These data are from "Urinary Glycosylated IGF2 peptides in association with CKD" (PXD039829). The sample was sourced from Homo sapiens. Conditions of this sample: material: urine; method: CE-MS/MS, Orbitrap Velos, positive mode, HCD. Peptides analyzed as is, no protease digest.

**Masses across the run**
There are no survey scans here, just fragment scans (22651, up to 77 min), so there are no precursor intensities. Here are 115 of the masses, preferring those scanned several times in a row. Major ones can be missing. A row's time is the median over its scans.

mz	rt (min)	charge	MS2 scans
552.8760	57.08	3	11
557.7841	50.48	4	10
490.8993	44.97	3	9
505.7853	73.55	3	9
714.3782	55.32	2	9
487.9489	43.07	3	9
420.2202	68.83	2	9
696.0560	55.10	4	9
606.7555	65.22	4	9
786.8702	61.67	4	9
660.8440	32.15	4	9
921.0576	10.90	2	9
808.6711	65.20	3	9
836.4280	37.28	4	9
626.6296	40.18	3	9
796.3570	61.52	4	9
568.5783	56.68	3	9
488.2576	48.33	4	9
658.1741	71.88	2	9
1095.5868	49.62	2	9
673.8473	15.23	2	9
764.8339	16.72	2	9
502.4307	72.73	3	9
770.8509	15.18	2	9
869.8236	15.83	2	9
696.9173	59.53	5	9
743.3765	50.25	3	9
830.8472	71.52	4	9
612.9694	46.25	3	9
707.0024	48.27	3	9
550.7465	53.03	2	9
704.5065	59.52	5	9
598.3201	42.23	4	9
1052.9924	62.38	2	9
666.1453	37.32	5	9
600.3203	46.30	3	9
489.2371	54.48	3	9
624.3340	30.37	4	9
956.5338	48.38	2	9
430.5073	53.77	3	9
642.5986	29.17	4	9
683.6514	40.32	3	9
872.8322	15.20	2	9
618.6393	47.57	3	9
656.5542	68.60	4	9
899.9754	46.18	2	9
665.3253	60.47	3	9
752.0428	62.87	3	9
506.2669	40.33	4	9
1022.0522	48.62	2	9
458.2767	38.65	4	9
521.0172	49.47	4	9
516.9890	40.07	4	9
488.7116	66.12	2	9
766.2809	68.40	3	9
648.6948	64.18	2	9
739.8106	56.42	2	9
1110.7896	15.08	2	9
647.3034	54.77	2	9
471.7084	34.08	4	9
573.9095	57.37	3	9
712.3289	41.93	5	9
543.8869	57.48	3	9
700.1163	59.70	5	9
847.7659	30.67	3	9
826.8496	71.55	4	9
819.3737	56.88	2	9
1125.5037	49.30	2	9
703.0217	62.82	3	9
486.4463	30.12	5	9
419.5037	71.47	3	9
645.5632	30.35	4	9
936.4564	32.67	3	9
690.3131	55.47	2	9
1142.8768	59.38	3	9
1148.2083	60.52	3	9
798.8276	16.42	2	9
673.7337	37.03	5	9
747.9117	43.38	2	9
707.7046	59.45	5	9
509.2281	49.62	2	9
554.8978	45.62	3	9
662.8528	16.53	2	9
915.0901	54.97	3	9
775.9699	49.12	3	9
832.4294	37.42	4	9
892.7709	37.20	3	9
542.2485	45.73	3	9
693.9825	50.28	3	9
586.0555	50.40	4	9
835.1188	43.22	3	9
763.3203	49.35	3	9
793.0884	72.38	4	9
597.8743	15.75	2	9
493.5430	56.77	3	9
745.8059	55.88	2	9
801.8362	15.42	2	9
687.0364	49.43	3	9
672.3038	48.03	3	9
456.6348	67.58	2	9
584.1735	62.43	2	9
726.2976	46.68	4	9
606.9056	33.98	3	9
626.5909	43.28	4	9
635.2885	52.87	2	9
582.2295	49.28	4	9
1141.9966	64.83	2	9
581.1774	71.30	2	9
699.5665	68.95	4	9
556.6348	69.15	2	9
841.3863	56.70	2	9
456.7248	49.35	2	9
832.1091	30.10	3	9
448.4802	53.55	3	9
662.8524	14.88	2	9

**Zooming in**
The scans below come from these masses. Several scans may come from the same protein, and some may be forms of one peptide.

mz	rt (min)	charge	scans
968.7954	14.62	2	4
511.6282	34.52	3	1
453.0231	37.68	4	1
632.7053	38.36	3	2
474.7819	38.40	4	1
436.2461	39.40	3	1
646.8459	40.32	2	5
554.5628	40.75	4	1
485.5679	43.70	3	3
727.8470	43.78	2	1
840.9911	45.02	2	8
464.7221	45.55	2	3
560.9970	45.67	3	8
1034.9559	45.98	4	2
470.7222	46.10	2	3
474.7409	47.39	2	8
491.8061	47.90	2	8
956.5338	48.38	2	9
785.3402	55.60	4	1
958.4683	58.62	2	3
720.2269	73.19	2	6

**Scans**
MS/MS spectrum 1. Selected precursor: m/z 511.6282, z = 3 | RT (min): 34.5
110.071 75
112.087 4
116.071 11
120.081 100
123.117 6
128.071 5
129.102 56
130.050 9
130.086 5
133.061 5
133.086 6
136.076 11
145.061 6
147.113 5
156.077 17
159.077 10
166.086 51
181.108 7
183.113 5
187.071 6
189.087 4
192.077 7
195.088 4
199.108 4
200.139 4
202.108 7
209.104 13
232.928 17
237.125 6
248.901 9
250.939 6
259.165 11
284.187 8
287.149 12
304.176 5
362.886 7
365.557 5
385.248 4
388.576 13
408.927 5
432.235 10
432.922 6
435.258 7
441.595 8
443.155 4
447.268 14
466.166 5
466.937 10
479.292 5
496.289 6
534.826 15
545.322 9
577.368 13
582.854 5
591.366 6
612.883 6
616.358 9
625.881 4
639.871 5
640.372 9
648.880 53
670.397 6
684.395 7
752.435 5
Fragment matches:
166.086: y1 +F
237.125: y2 +A
304.176: b2 +FR
432.235: b3 +Q
545.322: b4 +L
616.358: b5 +A
435.258: b7(2+) +PR
534.826: b9(2+) +AK
591.366: b10(2+) +L
648.880: b11(2+) +D
684.395: b12(2+) +A
287.149: b2-NH3
582.854: b10-NH3(2+)
639.871: b11-H2O(2+)
640.372: b11-NH3(2+)
112.087: imm(R-NH3)
120.081: imm(F)
Possible identities:
1. FRQLAPRAKLDAF 0.99

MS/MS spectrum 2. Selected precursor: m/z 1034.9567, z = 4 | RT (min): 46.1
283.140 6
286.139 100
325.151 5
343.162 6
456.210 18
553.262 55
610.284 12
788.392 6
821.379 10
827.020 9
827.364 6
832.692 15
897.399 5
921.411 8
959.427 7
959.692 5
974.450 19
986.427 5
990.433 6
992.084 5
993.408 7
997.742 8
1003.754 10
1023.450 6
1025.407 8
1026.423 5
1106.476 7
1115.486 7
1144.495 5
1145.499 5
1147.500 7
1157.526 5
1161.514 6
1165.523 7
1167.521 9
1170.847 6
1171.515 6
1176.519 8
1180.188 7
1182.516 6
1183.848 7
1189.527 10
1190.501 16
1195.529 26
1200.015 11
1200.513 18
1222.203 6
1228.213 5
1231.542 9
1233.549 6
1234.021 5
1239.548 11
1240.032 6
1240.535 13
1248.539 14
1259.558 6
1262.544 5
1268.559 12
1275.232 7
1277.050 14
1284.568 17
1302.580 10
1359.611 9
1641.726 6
Fragment matches: no assignments
Possible identities: no confident match

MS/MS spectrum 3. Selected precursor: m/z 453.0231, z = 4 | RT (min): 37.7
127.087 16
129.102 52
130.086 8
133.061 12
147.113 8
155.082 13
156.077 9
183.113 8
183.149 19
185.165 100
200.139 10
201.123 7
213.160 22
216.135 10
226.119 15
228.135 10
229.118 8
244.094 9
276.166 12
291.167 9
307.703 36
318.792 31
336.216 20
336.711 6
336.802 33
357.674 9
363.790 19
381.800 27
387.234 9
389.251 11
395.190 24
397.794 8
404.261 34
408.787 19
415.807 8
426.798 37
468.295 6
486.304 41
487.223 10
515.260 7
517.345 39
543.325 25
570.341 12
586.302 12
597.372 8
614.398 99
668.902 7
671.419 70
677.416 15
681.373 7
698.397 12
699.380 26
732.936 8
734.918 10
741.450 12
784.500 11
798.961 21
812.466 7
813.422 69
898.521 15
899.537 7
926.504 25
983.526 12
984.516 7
Fragment matches:
147.113: y1 +K
404.261: y3 +TR
517.345: y4 +I
614.398: y5 +P
307.703: y5(2+)
671.419: y6 +G
336.216: y6(2+)
784.500: y7 +L
677.416: y12(2+)
741.450: y13(2+) +Q
798.961: y14(2+) +D
213.160: b2 +VI
699.380: b6
129.102: y1-H2O
130.086: y1-NH3
387.234: y3-NH3
597.372: y5-NH3
668.902: y12-NH3(2+)
732.936: y13-NH3(2+)
681.373: b6-H2O
185.165: a2
127.087: int GP-CO
155.082: int GP
200.139: int LN-CO
201.123: int ID-CO
228.135: int LN
229.118: int ID
244.094: int DQ
468.295: int PITR
487.223: int DQSR
Possible identities:
1. VIDQSRVLNLGPITRK 0.99

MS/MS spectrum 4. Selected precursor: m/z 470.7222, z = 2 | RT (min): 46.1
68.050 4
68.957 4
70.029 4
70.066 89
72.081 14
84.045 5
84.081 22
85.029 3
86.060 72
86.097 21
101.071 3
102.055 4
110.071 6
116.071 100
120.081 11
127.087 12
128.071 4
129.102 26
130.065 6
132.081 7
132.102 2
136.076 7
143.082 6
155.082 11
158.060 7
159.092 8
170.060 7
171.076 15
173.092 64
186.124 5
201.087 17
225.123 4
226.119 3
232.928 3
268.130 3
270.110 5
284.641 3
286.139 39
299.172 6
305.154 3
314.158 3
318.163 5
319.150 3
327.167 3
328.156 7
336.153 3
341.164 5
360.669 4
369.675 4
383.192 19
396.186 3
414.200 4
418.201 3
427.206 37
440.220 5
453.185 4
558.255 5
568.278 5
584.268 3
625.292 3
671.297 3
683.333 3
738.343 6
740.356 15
Fragment matches:
173.092: y2 +PG
414.200: y5 +PGS
558.255: y7 +GS
286.139: b3 +SPT
383.192: b4 +P
440.220: b5 +G
155.082: y2-H2O
396.186: y5-H2O
738.343: y9-H2O
268.130: b3-H2O
70.066: imm(P)
Possible identities:
1. SPTPGSPGSPG 0.90

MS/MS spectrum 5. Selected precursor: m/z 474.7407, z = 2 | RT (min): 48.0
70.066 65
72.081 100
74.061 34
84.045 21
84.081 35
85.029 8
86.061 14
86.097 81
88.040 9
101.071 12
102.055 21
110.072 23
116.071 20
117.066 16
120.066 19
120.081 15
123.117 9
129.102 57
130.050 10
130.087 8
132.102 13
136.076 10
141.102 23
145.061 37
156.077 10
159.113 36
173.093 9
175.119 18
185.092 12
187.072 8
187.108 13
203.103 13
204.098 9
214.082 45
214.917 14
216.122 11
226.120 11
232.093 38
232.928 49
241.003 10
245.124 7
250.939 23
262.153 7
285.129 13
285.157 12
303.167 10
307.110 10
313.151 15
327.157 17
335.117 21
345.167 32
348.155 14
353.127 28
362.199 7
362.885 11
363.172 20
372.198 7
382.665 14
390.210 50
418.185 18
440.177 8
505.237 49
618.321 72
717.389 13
Fragment matches:
175.119: y1 +R
262.153: y2 +S
390.210: y3 +Q
505.237: y4 +D
618.321: y5 +I
717.389: y6 +V
145.061: b2 +SG
232.093: b3 +S
245.124: y2-NH3
372.198: y3-H2O
214.082: b3-H2O
313.151: b4-H2O
117.066: a2
204.098: a3
72.081: imm(V)
84.045: imm(Q-NH3)
86.097: imm(L/I)
88.040: imm(D)
101.071: imm(Q)
Possible identities:
1. SGSVIDQSR 0.99

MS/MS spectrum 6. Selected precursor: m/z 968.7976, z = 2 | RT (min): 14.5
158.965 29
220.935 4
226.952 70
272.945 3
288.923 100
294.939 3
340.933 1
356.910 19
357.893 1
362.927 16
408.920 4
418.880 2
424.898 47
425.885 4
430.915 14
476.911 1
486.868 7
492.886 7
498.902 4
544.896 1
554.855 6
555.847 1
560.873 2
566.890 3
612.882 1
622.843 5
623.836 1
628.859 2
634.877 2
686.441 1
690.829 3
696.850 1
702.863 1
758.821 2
Fragment matches: no assignments
Possible identities: not identified

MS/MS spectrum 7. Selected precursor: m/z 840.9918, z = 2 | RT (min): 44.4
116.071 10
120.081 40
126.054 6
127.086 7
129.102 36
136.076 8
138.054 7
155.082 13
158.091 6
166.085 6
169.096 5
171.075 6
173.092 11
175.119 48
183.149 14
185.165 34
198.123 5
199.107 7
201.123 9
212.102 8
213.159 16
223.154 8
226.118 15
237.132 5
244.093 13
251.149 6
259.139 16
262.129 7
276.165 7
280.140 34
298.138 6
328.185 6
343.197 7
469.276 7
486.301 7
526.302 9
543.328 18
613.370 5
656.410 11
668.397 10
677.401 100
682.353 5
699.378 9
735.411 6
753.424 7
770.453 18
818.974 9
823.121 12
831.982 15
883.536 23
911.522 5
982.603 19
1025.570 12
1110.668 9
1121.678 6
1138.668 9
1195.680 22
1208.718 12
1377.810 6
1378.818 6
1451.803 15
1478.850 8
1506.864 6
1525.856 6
Against scan 3, this peptide measures about 128.09 Da lighter. The peaks in common include that scan's b2 and b6. Shifted by that mass, divided by the ion's charge: scan 3's y3 to 276.165 (y2 here), y5 to 486.301 (y4 here), y6 to 543.328 (y5 here), y7 to 656.410 (y6 here), y12(2+) to 613.370 (y11(2+) here).
Fragment matches:
175.119: y1 +R
276.165: y2 +T
486.301: y4 +PI
543.328: y5 +G
656.410: y6 +L
770.453: y7 +N
883.536: y8 +L
982.603: y9 +V
613.370: y11(2+) +SR
677.401: y12(2+) +Q
213.159: b2 +VI
328.185: b3 +D
699.378: b6 +QSR
911.522: b8 +VL
1025.570: b9 +N
1138.668: b10 +L
1195.680: b11 +G
1506.864: b14 +PIT
158.091: y1-NH3
259.139: y2-NH3
469.276: y4-NH3
526.302: y5-NH3
753.424: y7-NH3
1121.678: y10-NH3
1208.718: y11-NH3
668.397: y12-H2O(2+)
1451.803: y13-NH3
682.353: b6-NH3
185.165: a2
1110.668: a10
831.982: precursor-H2O(2+)
127.086: int GP-CO
155.082: int GP
244.093: int DQ
Possible identities:
1. VIDQSRVLNLGPITR 0.99

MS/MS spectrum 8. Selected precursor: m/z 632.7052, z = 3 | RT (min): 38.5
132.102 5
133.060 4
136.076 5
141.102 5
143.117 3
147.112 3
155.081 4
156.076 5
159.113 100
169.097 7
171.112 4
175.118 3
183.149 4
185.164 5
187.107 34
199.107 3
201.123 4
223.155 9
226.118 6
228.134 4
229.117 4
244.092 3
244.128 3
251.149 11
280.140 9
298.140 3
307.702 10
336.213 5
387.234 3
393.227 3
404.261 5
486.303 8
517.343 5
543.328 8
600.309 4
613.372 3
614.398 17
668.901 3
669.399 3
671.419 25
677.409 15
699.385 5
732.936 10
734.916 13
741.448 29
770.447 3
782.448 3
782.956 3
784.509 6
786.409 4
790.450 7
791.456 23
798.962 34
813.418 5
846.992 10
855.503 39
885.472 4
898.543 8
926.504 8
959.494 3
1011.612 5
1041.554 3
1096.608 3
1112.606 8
Against scan 3, this peptide measures about 87.03 Da heavier. Recurring here: that scan's y4, y5, y5(2+), y6, y6(2+), y7, y13(2+) and y14(2+). Moved by the same mass: that scan's b6 to 786.409 (b7 here).
Fragment matches:
147.112: y1 +K
404.261: y3 +TR
517.343: y4 +I
614.398: y5 +P
307.702: y5(2+)
671.419: y6 +G
336.213: y6(2+)
784.509: y7 +L
898.543: y8 +N
741.448: y13(2+)
798.962: y14(2+) +D
855.503: y15(2+) +I
187.107: b2 +SV
786.409: b7
885.472: b8 +V
1112.606: b10 +LN
387.234: y3-NH3
668.901: y12-NH3(2+)
732.936: y13-NH3(2+)
790.450: y14-NH3(2+)
846.992: y15-NH3(2+)
169.097: b2-H2O
159.113: a2
143.117: int LG-CO
155.081: int GP
171.112: int LG
201.123: int ID-CO
228.134: int LN
229.117: int ID
244.092: int DQ
669.399: y12-NH3(2+) isotope
Possible identities:
1. SVIDQSRVLNLGPITRK 0.99

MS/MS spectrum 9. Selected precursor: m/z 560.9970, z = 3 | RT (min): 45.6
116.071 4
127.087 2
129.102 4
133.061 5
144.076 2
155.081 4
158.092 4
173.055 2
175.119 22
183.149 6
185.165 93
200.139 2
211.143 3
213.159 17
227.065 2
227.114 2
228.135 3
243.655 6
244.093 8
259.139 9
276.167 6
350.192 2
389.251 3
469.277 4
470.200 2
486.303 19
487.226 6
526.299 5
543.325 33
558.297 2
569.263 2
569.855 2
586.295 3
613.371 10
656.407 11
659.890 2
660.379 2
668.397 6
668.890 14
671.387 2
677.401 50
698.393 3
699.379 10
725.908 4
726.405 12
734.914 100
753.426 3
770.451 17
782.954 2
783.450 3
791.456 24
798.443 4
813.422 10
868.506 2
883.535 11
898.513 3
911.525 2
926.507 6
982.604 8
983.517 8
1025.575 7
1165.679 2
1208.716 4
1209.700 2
The same neutral mass as scan 7, in a different charge state. Recurring here: that scan's y4, y5, y6, y7, y8, y9, y11(2+) and y12(2+).
Fragment matches:
175.119: y1 +R
276.167: y2 +T
389.251: y3 +I
486.303: y4 +P
243.655: y4(2+)
543.325: y5 +G
656.407: y6 +L
770.451: y7 +N
883.535: y8 +L
982.604: y9 +V
569.855: y10(2+) +R
613.371: y11(2+) +S
677.401: y12(2+) +Q
734.914: y13(2+) +D
791.456: y14(2+) +I
213.159: b2 +VI
699.379: b6
350.192: b6(2+)
798.443: b7 +V
911.525: b8 +L
1025.575: b9 +N
158.092: y1-NH3
259.139: y2-NH3
469.277: y4-NH3
526.299: y5-NH3
753.426: y7-NH3
1208.716: y11-NH3
668.397: y12-H2O(2+)
668.890: y12-NH3(2+)
725.908: y13-H2O(2+)
726.405: y13-NH3(2+)
185.165: a2
671.387: a6
127.087: int GP-CO
155.081: int GP
183.149: int PI-CO
200.139: int LN-CO
211.143: int PI
228.135: int LN
244.093: int DQ
487.226: int DQSR
Possible identities:
1. VIDQSRVLNLGPITR 0.99

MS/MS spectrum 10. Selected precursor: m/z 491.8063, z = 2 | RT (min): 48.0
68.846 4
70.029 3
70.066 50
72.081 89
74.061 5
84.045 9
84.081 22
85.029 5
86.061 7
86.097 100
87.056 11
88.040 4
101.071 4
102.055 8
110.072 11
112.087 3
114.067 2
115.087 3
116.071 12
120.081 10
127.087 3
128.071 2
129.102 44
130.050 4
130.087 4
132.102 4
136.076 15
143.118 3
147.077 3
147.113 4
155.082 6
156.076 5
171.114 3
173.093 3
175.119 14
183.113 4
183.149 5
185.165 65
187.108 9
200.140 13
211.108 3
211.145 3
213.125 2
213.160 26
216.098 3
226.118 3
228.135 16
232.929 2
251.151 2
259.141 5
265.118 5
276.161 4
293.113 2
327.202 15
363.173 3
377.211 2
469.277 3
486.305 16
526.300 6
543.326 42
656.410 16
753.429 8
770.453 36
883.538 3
Compared with scan 7, the neutral mass is about 698.37 Da lighter. Shared peaks include scan 7's b2, y1, y4, y5, y6, y7 and y8. Shifted by that mass: scan 7's b9 to 327.202 (b3 here).
Fragment matches:
175.119: y1 +R
486.305: y4 +PIT
543.326: y5 +G
656.410: y6 +L
770.453: y7 +N
883.538: y8 +L
213.160: b2 +VL
327.202: b3 +N
259.141: y2-NH3
469.277: y4-NH3
526.300: y5-NH3
753.429: y7-NH3
185.165: a2
127.087: int GP-CO
143.118: int LG-CO
155.082: int GP
171.114: int LG
183.149: int PI-CO
200.140: int LN-CO
211.145: int PI
228.135: int LN
70.066: imm(P)
72.081: imm(V)
74.061: imm(T)
86.097: imm(L/I)
87.056: imm(N)
112.087: imm(R-NH3)
Possible identities:
1. VLNLGPITR 0.99

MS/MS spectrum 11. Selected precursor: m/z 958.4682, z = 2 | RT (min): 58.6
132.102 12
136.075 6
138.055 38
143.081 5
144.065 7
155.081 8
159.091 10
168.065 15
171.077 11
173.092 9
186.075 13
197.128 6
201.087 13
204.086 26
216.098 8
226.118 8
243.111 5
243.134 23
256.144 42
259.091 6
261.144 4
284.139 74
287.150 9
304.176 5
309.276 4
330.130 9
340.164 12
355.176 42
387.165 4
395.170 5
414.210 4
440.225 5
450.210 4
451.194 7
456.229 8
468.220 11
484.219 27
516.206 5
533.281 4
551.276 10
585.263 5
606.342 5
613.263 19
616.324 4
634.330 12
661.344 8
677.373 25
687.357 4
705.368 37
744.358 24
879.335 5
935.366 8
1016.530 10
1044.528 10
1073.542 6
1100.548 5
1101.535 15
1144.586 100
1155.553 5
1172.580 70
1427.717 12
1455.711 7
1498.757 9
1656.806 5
Fragment matches:
132.102: y1 +L
261.144: y2 +E
744.358: y6
304.176: b2 +FR
533.281: b4 +TQ
634.330: b5 +T
705.368: b6 +A
1044.528: b10
1101.535: b11 +G
551.276: b11(2+)
1172.580: b12 +A
1455.711: b14 +PW
243.134: y2-H2O
287.150: b2-NH3
616.324: b5-H2O
687.357: b6-H2O
1155.553: b12-NH3
677.373: a6
1016.530: a10
1073.542: a11
1144.586: a12
1427.717: a14
226.118: int APG
243.111: int GGQ
330.130: int AEE
340.164: int PGGQ
355.176: int APW
387.165: int WAE
468.220: int PGGQGA
484.219: int PWAE
516.206: int WAEE
613.263: int PWAEE
159.091: imm(W)
Possible identities:
1. FRTQTAPGGQGAPWAEEL 0.99

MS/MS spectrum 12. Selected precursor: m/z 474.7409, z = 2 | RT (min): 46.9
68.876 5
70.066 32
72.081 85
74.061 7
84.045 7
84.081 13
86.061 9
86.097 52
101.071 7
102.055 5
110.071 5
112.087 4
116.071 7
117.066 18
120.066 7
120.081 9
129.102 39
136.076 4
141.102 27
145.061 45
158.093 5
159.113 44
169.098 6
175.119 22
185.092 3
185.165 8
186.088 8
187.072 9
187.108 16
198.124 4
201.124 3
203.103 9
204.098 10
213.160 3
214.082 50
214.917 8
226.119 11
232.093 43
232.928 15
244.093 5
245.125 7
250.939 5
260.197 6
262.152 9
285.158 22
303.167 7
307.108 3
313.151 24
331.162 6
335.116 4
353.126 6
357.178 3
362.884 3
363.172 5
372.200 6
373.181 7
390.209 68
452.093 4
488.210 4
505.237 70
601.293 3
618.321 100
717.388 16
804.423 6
The same precursor as scan 5. Recurring here: scan 5's b2, b3, y1, y2, y3, y4, y5 and y6.
Fragment matches:
175.119: y1 +R
262.152: y2 +S
390.209: y3 +Q
505.237: y4 +D
618.321: y5 +I
717.388: y6 +V
804.423: y7 +S
145.061: b2 +SG
232.093: b3 +S
331.162: b4 +V
158.093: y1-NH3
245.125: y2-NH3
372.200: y3-H2O
373.181: y3-NH3
488.210: y4-NH3
601.293: y5-NH3
214.082: b3-H2O
313.151: b4-H2O
117.066: a2
204.098: a3
303.167: a4
159.113: int SV-CO
169.098: int SV-H2O
185.165: int VI-CO
187.108: int SV
213.160: int VI
244.093: int DQ
357.178: int IDQ
72.081: imm(V)
84.045: imm(Q-NH3)
86.097: imm(L/I)
101.071: imm(Q)
112.087: imm(R-NH3)
Possible identities:
1. SGSVIDQSR 0.99

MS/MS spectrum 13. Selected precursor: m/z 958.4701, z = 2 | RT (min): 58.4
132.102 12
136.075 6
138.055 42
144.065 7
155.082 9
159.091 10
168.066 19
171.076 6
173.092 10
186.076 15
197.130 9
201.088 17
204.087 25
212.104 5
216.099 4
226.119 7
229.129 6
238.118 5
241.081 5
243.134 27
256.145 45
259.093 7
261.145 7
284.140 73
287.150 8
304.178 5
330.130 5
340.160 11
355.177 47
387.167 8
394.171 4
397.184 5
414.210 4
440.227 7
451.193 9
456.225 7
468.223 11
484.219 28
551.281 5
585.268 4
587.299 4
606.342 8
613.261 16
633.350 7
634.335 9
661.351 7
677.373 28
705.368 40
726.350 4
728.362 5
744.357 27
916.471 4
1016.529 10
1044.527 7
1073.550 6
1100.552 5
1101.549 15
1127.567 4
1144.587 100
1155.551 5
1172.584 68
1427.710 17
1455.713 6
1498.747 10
Same precursor as scan 11 and at about the same time. Shared peaks include that scan's b10, b11, b11(2+), b12, b14, y1, y2 and y6.
Fragment matches:
132.102: y1 +L
261.145: y2 +E
744.357: y6
304.178: b2 +FR
634.335: b5 +TQT
705.368: b6 +A
916.471: b9 +PGG
1044.527: b10 +Q
1101.549: b11 +G
551.281: b11(2+)
1172.584: b12 +A
1455.713: b14 +PW
728.362: b14(2+)
243.134: y2-H2O
726.350: y6-H2O
287.150: b2-NH3
1155.551: b12-NH3
606.342: a5
677.373: a6
1016.529: a10
1073.550: a11
1144.587: a12
212.104: int PGG
226.119: int APG
330.130: int AEE
340.160: int PGGQ
355.177: int APW
387.167: int WAE
397.184: int PGGQG
468.223: int PGGQGA
484.219: int PWAE
613.261: int PWAEE
159.091: imm(W)
Possible identities:
1. FRTQTAPGGQGAPWAEEL 0.99

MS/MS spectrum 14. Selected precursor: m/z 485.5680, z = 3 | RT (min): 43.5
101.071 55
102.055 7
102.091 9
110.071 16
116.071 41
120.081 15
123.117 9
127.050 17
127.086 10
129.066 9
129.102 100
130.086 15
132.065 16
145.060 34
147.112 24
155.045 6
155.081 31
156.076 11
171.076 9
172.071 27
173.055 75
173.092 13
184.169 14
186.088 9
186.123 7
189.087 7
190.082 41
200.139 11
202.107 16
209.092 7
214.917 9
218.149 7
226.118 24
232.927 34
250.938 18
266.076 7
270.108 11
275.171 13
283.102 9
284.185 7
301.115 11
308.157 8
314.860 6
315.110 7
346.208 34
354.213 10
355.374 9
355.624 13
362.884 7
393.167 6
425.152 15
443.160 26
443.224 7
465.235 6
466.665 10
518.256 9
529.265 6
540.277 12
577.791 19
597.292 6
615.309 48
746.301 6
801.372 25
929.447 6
Fragment matches:
147.112: y1 +K
218.149: y2 +A
275.171: y3 +G
346.208: y4 +A
518.256: y6 +GD
615.309: y7 +P
308.157: y7(2+)
801.372: y9 +GE
465.235: y10(2+) +K
529.265: y12(2+) +GA
577.791: y13(2+) +P
173.055: b2 +DG
301.115: b3 +Q
129.102: y1-H2O
130.086: y1-NH3
200.139: y2-H2O
443.224: y5-H2O
597.292: y7-H2O
155.045: b2-H2O
283.102: b3-H2O
145.060: a2
226.118: int PGA
270.108: int PGD
354.213: int PGAK
540.277: int PGAKGE
101.071: imm(Q)
102.055: imm(E)
Possible identities:
1. DGQPGAKGEPGDAGAK 0.99

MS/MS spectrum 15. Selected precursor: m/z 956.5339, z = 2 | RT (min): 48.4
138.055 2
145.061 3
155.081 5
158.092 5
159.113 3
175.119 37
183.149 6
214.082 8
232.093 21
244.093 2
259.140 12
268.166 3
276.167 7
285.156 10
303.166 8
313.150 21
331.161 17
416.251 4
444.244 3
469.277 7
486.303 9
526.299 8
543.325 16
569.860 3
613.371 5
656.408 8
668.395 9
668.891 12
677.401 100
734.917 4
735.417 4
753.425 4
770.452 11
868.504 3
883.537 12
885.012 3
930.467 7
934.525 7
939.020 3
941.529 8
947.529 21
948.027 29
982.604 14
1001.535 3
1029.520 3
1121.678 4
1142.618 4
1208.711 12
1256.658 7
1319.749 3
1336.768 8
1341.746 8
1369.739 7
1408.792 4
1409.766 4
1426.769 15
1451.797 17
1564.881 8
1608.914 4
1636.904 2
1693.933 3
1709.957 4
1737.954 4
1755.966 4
Compared with scan 9, the neutral mass is about 231.08 Da heavier. Shared peaks include scan 9's y6, y7, y8, y9, y10(2+), y11(2+), y12(2+) and y13(2+). Shifted by that mass: that scan's b2 to 444.244 (b5 here), b6 to 930.467 (b9 here), b8 to 1142.618 (b11 here), b9 to 1256.658 (b12 here).
Fragment matches:
175.119: y1 +R
276.167: y2 +T
486.303: y4 +PI
543.325: y5 +G
656.408: y6 +L
770.452: y7 +N
883.537: y8 +L
982.604: y9 +V
569.860: y10(2+) +R
613.371: y11(2+) +S
677.401: y12(2+) +Q
734.917: y13(2+) +D
145.061: b2 +SG
232.093: b3 +S
331.161: b4 +V
444.244: b5 +I
930.467: b9
1142.618: b11 +VL
1256.658: b12 +N
1369.739: b13 +L
1426.769: b14 +G
1636.904: b16 +PI
1737.954: b17 +T
158.092: y1-NH3
259.140: y2-NH3
469.277: y4-NH3
526.299: y5-NH3
753.425: y7-NH3
1121.678: y10-NH3
1208.711: y11-NH3
1336.768: y12-NH3
668.395: y12-H2O(2+)
668.891: y12-NH3(2+)
1451.797: y13-NH3
1564.881: y14-NH3
214.082: b3-H2O
313.150: b4-H2O
303.166: a4
416.251: a5
1341.746: a13
1608.914: a16
1709.957: a17
947.529: precursor-H2O(2+)
948.027: precursor-NH3(2+)
155.081: int GP
244.093: int DQ
268.166: int LGP
285.156: int NLG
735.417: y13(2+) isotope
Possible identities:
1. SGSVIDQSRVLNLGPITR 0.99

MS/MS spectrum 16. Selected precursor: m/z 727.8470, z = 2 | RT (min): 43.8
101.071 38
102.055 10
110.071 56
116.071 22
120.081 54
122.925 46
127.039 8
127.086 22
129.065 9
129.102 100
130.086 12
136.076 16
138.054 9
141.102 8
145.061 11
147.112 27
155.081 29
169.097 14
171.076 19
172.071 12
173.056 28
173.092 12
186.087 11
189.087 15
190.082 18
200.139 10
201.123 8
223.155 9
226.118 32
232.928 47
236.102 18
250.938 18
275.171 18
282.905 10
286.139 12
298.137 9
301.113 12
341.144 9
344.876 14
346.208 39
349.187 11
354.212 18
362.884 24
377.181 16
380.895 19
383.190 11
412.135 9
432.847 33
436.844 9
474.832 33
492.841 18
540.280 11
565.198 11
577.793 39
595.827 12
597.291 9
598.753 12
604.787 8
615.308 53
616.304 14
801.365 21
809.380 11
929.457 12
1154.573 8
The same neutral mass as scan 14, in a different charge state and at about the same time. The peaks in common include scan 14's b2, b3, y1, y3, y4, y7, y9 and y13(2+).
Fragment matches:
147.112: y1 +K
275.171: y3 +GA
346.208: y4 +A
615.308: y7 +PGD
801.365: y9 +GE
929.457: y10 +K
1154.573: y13 +PGA
577.793: y13(2+)
173.056: b2 +DG
301.113: b3 +Q
129.102: y1-H2O
130.086: y1-NH3
200.139: y2-H2O
201.123: y2-NH3
597.291: y7-H2O
145.061: a2
226.118: int PGA
341.144: int GEPG
354.212: int PGAK
540.280: int PGAKGE
101.071: imm(Q)
102.055: imm(E)
Possible identities:
1. DGQPGAKGEPGDAGAK 0.99

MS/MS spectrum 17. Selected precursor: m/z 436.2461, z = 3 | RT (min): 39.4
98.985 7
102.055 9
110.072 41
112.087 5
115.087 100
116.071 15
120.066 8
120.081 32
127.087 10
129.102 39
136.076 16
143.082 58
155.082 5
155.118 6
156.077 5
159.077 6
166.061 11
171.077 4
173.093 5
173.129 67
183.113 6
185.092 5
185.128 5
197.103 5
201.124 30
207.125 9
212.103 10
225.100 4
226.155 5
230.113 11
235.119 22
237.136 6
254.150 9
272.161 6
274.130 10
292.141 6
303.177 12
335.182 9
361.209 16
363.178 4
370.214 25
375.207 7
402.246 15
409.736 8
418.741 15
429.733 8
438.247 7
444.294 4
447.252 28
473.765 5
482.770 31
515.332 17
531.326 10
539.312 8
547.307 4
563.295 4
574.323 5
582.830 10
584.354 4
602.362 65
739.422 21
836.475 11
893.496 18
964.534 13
Fragment matches:
303.177: y3 +GRA
402.246: y4 +V
515.332: y5 +I
602.362: y6 +S
739.422: y7 +H
370.214: y7(2+)
836.475: y8 +P
418.741: y8(2+)
893.496: y9 +G
447.252: y9(2+)
964.534: y10 +A
482.770: y10(2+)
539.312: y11(2+) +L
582.830: y12(2+) +S
143.082: b2 +AA
230.113: b3 +S
584.354: y6-H2O
361.209: y7-H2O(2+)
409.736: y8-H2O(2+)
438.247: y9-H2O(2+)
473.765: y10-H2O(2+)
212.103: b3-H2O
115.087: a2
127.087: int GP-CO
155.082: int GP
159.077: int AS
173.129: int SL-CO
183.113: int SL-H2O
185.128: int LA
197.103: int HS-CO
201.124: int SL
207.125: int PH-CO
225.100: int HS
235.119: int PH
254.150: int ASL-H2O
272.161: int ASL
292.141: int GPH
363.178: int AGPH
110.072: imm(H)
112.087: imm(R-NH3)
Possible identities:
1. AASLAGPHSIVGRA 0.99

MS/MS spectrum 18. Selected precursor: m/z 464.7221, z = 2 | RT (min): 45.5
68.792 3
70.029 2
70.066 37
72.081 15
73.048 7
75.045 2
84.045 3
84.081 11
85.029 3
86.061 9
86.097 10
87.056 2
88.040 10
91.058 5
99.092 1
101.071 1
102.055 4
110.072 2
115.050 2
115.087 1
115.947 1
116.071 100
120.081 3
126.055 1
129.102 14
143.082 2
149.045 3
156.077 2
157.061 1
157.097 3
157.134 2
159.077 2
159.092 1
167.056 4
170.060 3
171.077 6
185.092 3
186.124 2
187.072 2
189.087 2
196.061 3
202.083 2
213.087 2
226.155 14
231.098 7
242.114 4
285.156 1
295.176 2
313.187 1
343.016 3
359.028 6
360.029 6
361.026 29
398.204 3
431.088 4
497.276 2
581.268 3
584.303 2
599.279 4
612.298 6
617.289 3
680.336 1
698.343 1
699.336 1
Fragment matches:
116.071: y1 +P
231.098: y2 +D
115.050: b2 +GG
202.083: b3 +S
599.279: b7
698.343: b8 +V
213.087: y2-H2O
612.298: y6-H2O
581.268: b7-H2O
680.336: b8-H2O
87.056: a2
157.097: int SP-CO
185.092: int SP
186.124: int KG
226.155: int PK
242.114: int GSP
295.176: int SPK-H2O
313.187: int SPK
398.204: int PKGD
497.276: int PKGDV
70.066: imm(P)
72.081: imm(V)
84.081: imm(K-NH3)
88.040: imm(D)
Possible identities:
1. GGSPKGDVDP 0.75

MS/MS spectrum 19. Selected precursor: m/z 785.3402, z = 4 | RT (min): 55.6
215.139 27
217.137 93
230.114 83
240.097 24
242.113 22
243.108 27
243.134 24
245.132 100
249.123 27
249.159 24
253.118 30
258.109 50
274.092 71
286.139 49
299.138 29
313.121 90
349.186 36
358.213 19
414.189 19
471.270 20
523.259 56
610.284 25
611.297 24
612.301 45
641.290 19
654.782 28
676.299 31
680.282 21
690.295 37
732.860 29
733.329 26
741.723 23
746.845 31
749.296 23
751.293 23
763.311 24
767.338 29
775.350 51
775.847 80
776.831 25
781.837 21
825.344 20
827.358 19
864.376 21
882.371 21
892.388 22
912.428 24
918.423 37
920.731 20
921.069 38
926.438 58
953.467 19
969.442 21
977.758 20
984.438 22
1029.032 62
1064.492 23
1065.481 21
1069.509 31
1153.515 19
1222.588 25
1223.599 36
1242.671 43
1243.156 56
Fragment matches: no assignments
Possible identities: none found

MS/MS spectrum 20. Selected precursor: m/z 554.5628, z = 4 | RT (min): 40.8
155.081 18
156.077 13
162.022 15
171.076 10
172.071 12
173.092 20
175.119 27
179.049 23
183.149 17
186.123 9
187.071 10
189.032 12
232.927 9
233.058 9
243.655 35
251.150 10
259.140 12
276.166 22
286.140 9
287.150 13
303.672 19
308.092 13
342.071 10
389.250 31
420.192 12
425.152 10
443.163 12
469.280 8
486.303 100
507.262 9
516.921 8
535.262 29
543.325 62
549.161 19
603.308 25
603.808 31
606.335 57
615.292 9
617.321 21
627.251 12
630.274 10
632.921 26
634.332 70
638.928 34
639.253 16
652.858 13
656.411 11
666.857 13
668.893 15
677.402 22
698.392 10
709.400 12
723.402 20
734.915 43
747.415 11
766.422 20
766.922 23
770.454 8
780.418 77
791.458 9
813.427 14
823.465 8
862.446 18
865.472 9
Compared with scan 15, this peptide measures about 303.17 Da heavier. Shared peaks include that scan's y1, y2, y4, y5, y6, y7, y12(2+) and y13(2+). Moved by the same mass: scan 15's b3 to 535.262 (b5 here), b4 to 634.332 (b6 here), b5 to 747.415 (b7 here).
Fragment matches:
175.119: y1 +R
276.166: y2 +T
389.250: y3 +I
486.303: y4 +P
243.655: y4(2+)
543.325: y5 +G
656.411: y6 +L
770.454: y7 +N
677.402: y12(2+)
734.915: y13(2+) +D
791.458: y14(2+) +I
535.262: b5
634.332: b6 +V
747.415: b7 +I
862.446: b8 +D
617.321: b11(2+) +QSR
666.857: b12(2+) +V
723.402: b13(2+) +L
780.418: b14(2+) +N
865.472: b16(2+) +LG
259.140: y2-NH3
186.123: y3-H2O(2+)
469.280: y4-NH3
668.893: y12-NH3(2+)
287.150: b2-NH3
606.335: a6
155.081: int GP
Possible identities:
1. FRSGSVIDQSRVLNLGPITR 0.99

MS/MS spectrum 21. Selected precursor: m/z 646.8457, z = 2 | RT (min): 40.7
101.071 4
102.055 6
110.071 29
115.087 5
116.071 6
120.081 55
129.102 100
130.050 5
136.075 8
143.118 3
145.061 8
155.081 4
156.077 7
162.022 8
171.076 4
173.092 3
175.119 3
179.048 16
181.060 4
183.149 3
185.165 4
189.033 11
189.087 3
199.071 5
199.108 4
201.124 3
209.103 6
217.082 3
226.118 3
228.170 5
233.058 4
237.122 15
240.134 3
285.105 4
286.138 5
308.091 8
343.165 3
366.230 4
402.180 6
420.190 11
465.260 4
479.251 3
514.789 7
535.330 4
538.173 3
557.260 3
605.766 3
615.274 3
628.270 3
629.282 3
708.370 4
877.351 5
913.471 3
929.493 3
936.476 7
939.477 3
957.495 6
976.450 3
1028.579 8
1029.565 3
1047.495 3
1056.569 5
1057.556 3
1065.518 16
Fragment matches: no assignments
Possible identities: unassigned

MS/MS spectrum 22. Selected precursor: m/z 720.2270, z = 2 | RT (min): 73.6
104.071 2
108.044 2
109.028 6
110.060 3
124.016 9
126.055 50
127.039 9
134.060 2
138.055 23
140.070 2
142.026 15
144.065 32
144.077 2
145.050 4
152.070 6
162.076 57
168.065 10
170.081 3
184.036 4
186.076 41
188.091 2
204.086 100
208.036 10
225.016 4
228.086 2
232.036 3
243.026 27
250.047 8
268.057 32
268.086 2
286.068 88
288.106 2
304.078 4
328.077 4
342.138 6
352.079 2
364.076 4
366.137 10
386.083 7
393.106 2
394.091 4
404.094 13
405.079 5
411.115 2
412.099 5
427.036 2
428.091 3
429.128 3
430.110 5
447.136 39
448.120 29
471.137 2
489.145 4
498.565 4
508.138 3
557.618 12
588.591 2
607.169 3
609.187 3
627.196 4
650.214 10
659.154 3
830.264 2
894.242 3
Fragment matches: no assignments
Possible identities: no reliable match

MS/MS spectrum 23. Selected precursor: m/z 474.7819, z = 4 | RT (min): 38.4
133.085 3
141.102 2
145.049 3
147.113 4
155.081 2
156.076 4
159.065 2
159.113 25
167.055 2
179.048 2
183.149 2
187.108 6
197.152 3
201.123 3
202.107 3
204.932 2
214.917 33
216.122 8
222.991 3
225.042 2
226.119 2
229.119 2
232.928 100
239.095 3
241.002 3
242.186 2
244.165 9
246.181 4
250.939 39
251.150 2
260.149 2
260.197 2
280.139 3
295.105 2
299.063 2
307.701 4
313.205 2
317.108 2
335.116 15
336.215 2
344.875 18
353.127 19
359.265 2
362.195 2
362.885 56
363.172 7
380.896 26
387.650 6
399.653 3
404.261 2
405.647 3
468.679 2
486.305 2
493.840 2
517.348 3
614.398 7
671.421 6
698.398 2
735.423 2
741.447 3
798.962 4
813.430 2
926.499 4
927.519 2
Same neutral mass as scan 8, at another charge and at about the same time. Shared peaks include scan 8's y3, y4, y5, y5(2+), y6, y6(2+), y13(2+) and y14(2+).
Fragment matches:
147.113: y1 +K
404.261: y3 +TR
517.348: y4 +I
614.398: y5 +P
307.701: y5(2+)
671.421: y6 +G
336.215: y6(2+)
741.447: y13(2+)
798.962: y14(2+) +D
187.108: b2 +SV
159.113: a2
Possible identities:
1. SVIDQSRVLNLGPITRK 0.90

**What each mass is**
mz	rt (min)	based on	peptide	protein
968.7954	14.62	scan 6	unassigned	-
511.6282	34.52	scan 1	FRQLAPRAKLDAF	SOD3
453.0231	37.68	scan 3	VIDQSRVLNLGPITRK	UMOD
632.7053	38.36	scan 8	SVIDQSRVLNLGPITRK	UMOD
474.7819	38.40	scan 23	SVIDQSRVLNLGPITRK	UMOD
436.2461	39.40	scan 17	AASLAGPHSIVGRA	SOD3
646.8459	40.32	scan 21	unassigned	-
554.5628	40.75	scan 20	FRSGSVIDQSRVLNLGPITR	UMOD
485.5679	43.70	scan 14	DGQPGAKGEPGDAGAK	COL1A1
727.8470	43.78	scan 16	DGQPGAKGEPGDAGAK	COL1A1
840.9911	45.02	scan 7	VIDQSRVLNLGPITR	UMOD
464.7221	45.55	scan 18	GGSPKGDVDP (uncertain)	FXYD2, if the peptide is right
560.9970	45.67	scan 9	VIDQSRVLNLGPITR	UMOD
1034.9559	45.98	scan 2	unassigned	-
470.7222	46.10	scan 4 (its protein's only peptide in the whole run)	SPTPGSPGSPG	POLR2A (rests on one peptide)
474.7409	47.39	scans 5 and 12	SGSVIDQSR	UMOD
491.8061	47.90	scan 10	VLNLGPITR	UMOD
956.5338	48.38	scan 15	SGSVIDQSRVLNLGPITR	UMOD
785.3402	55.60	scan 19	unassigned	-
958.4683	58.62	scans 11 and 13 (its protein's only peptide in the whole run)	FRTQTAPGGQGAPWAEEL	ROBO4 (rests on one peptide)
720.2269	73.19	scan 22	unassigned	-

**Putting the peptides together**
- Scans 1 and 17: 2 peptides of Extracellular superoxide dismutase [Cu-Zn] (SOD3, P08294). These scans cover residues 84-96 and 164-177 of its 240 residues.
- Scans 3, 5, 7, 8, 9, 10, 12, 15, 20 and 23: 7 peptides of Uromodulin (UMOD, P07911). These scans cover residues 587-607 of its 640 residues.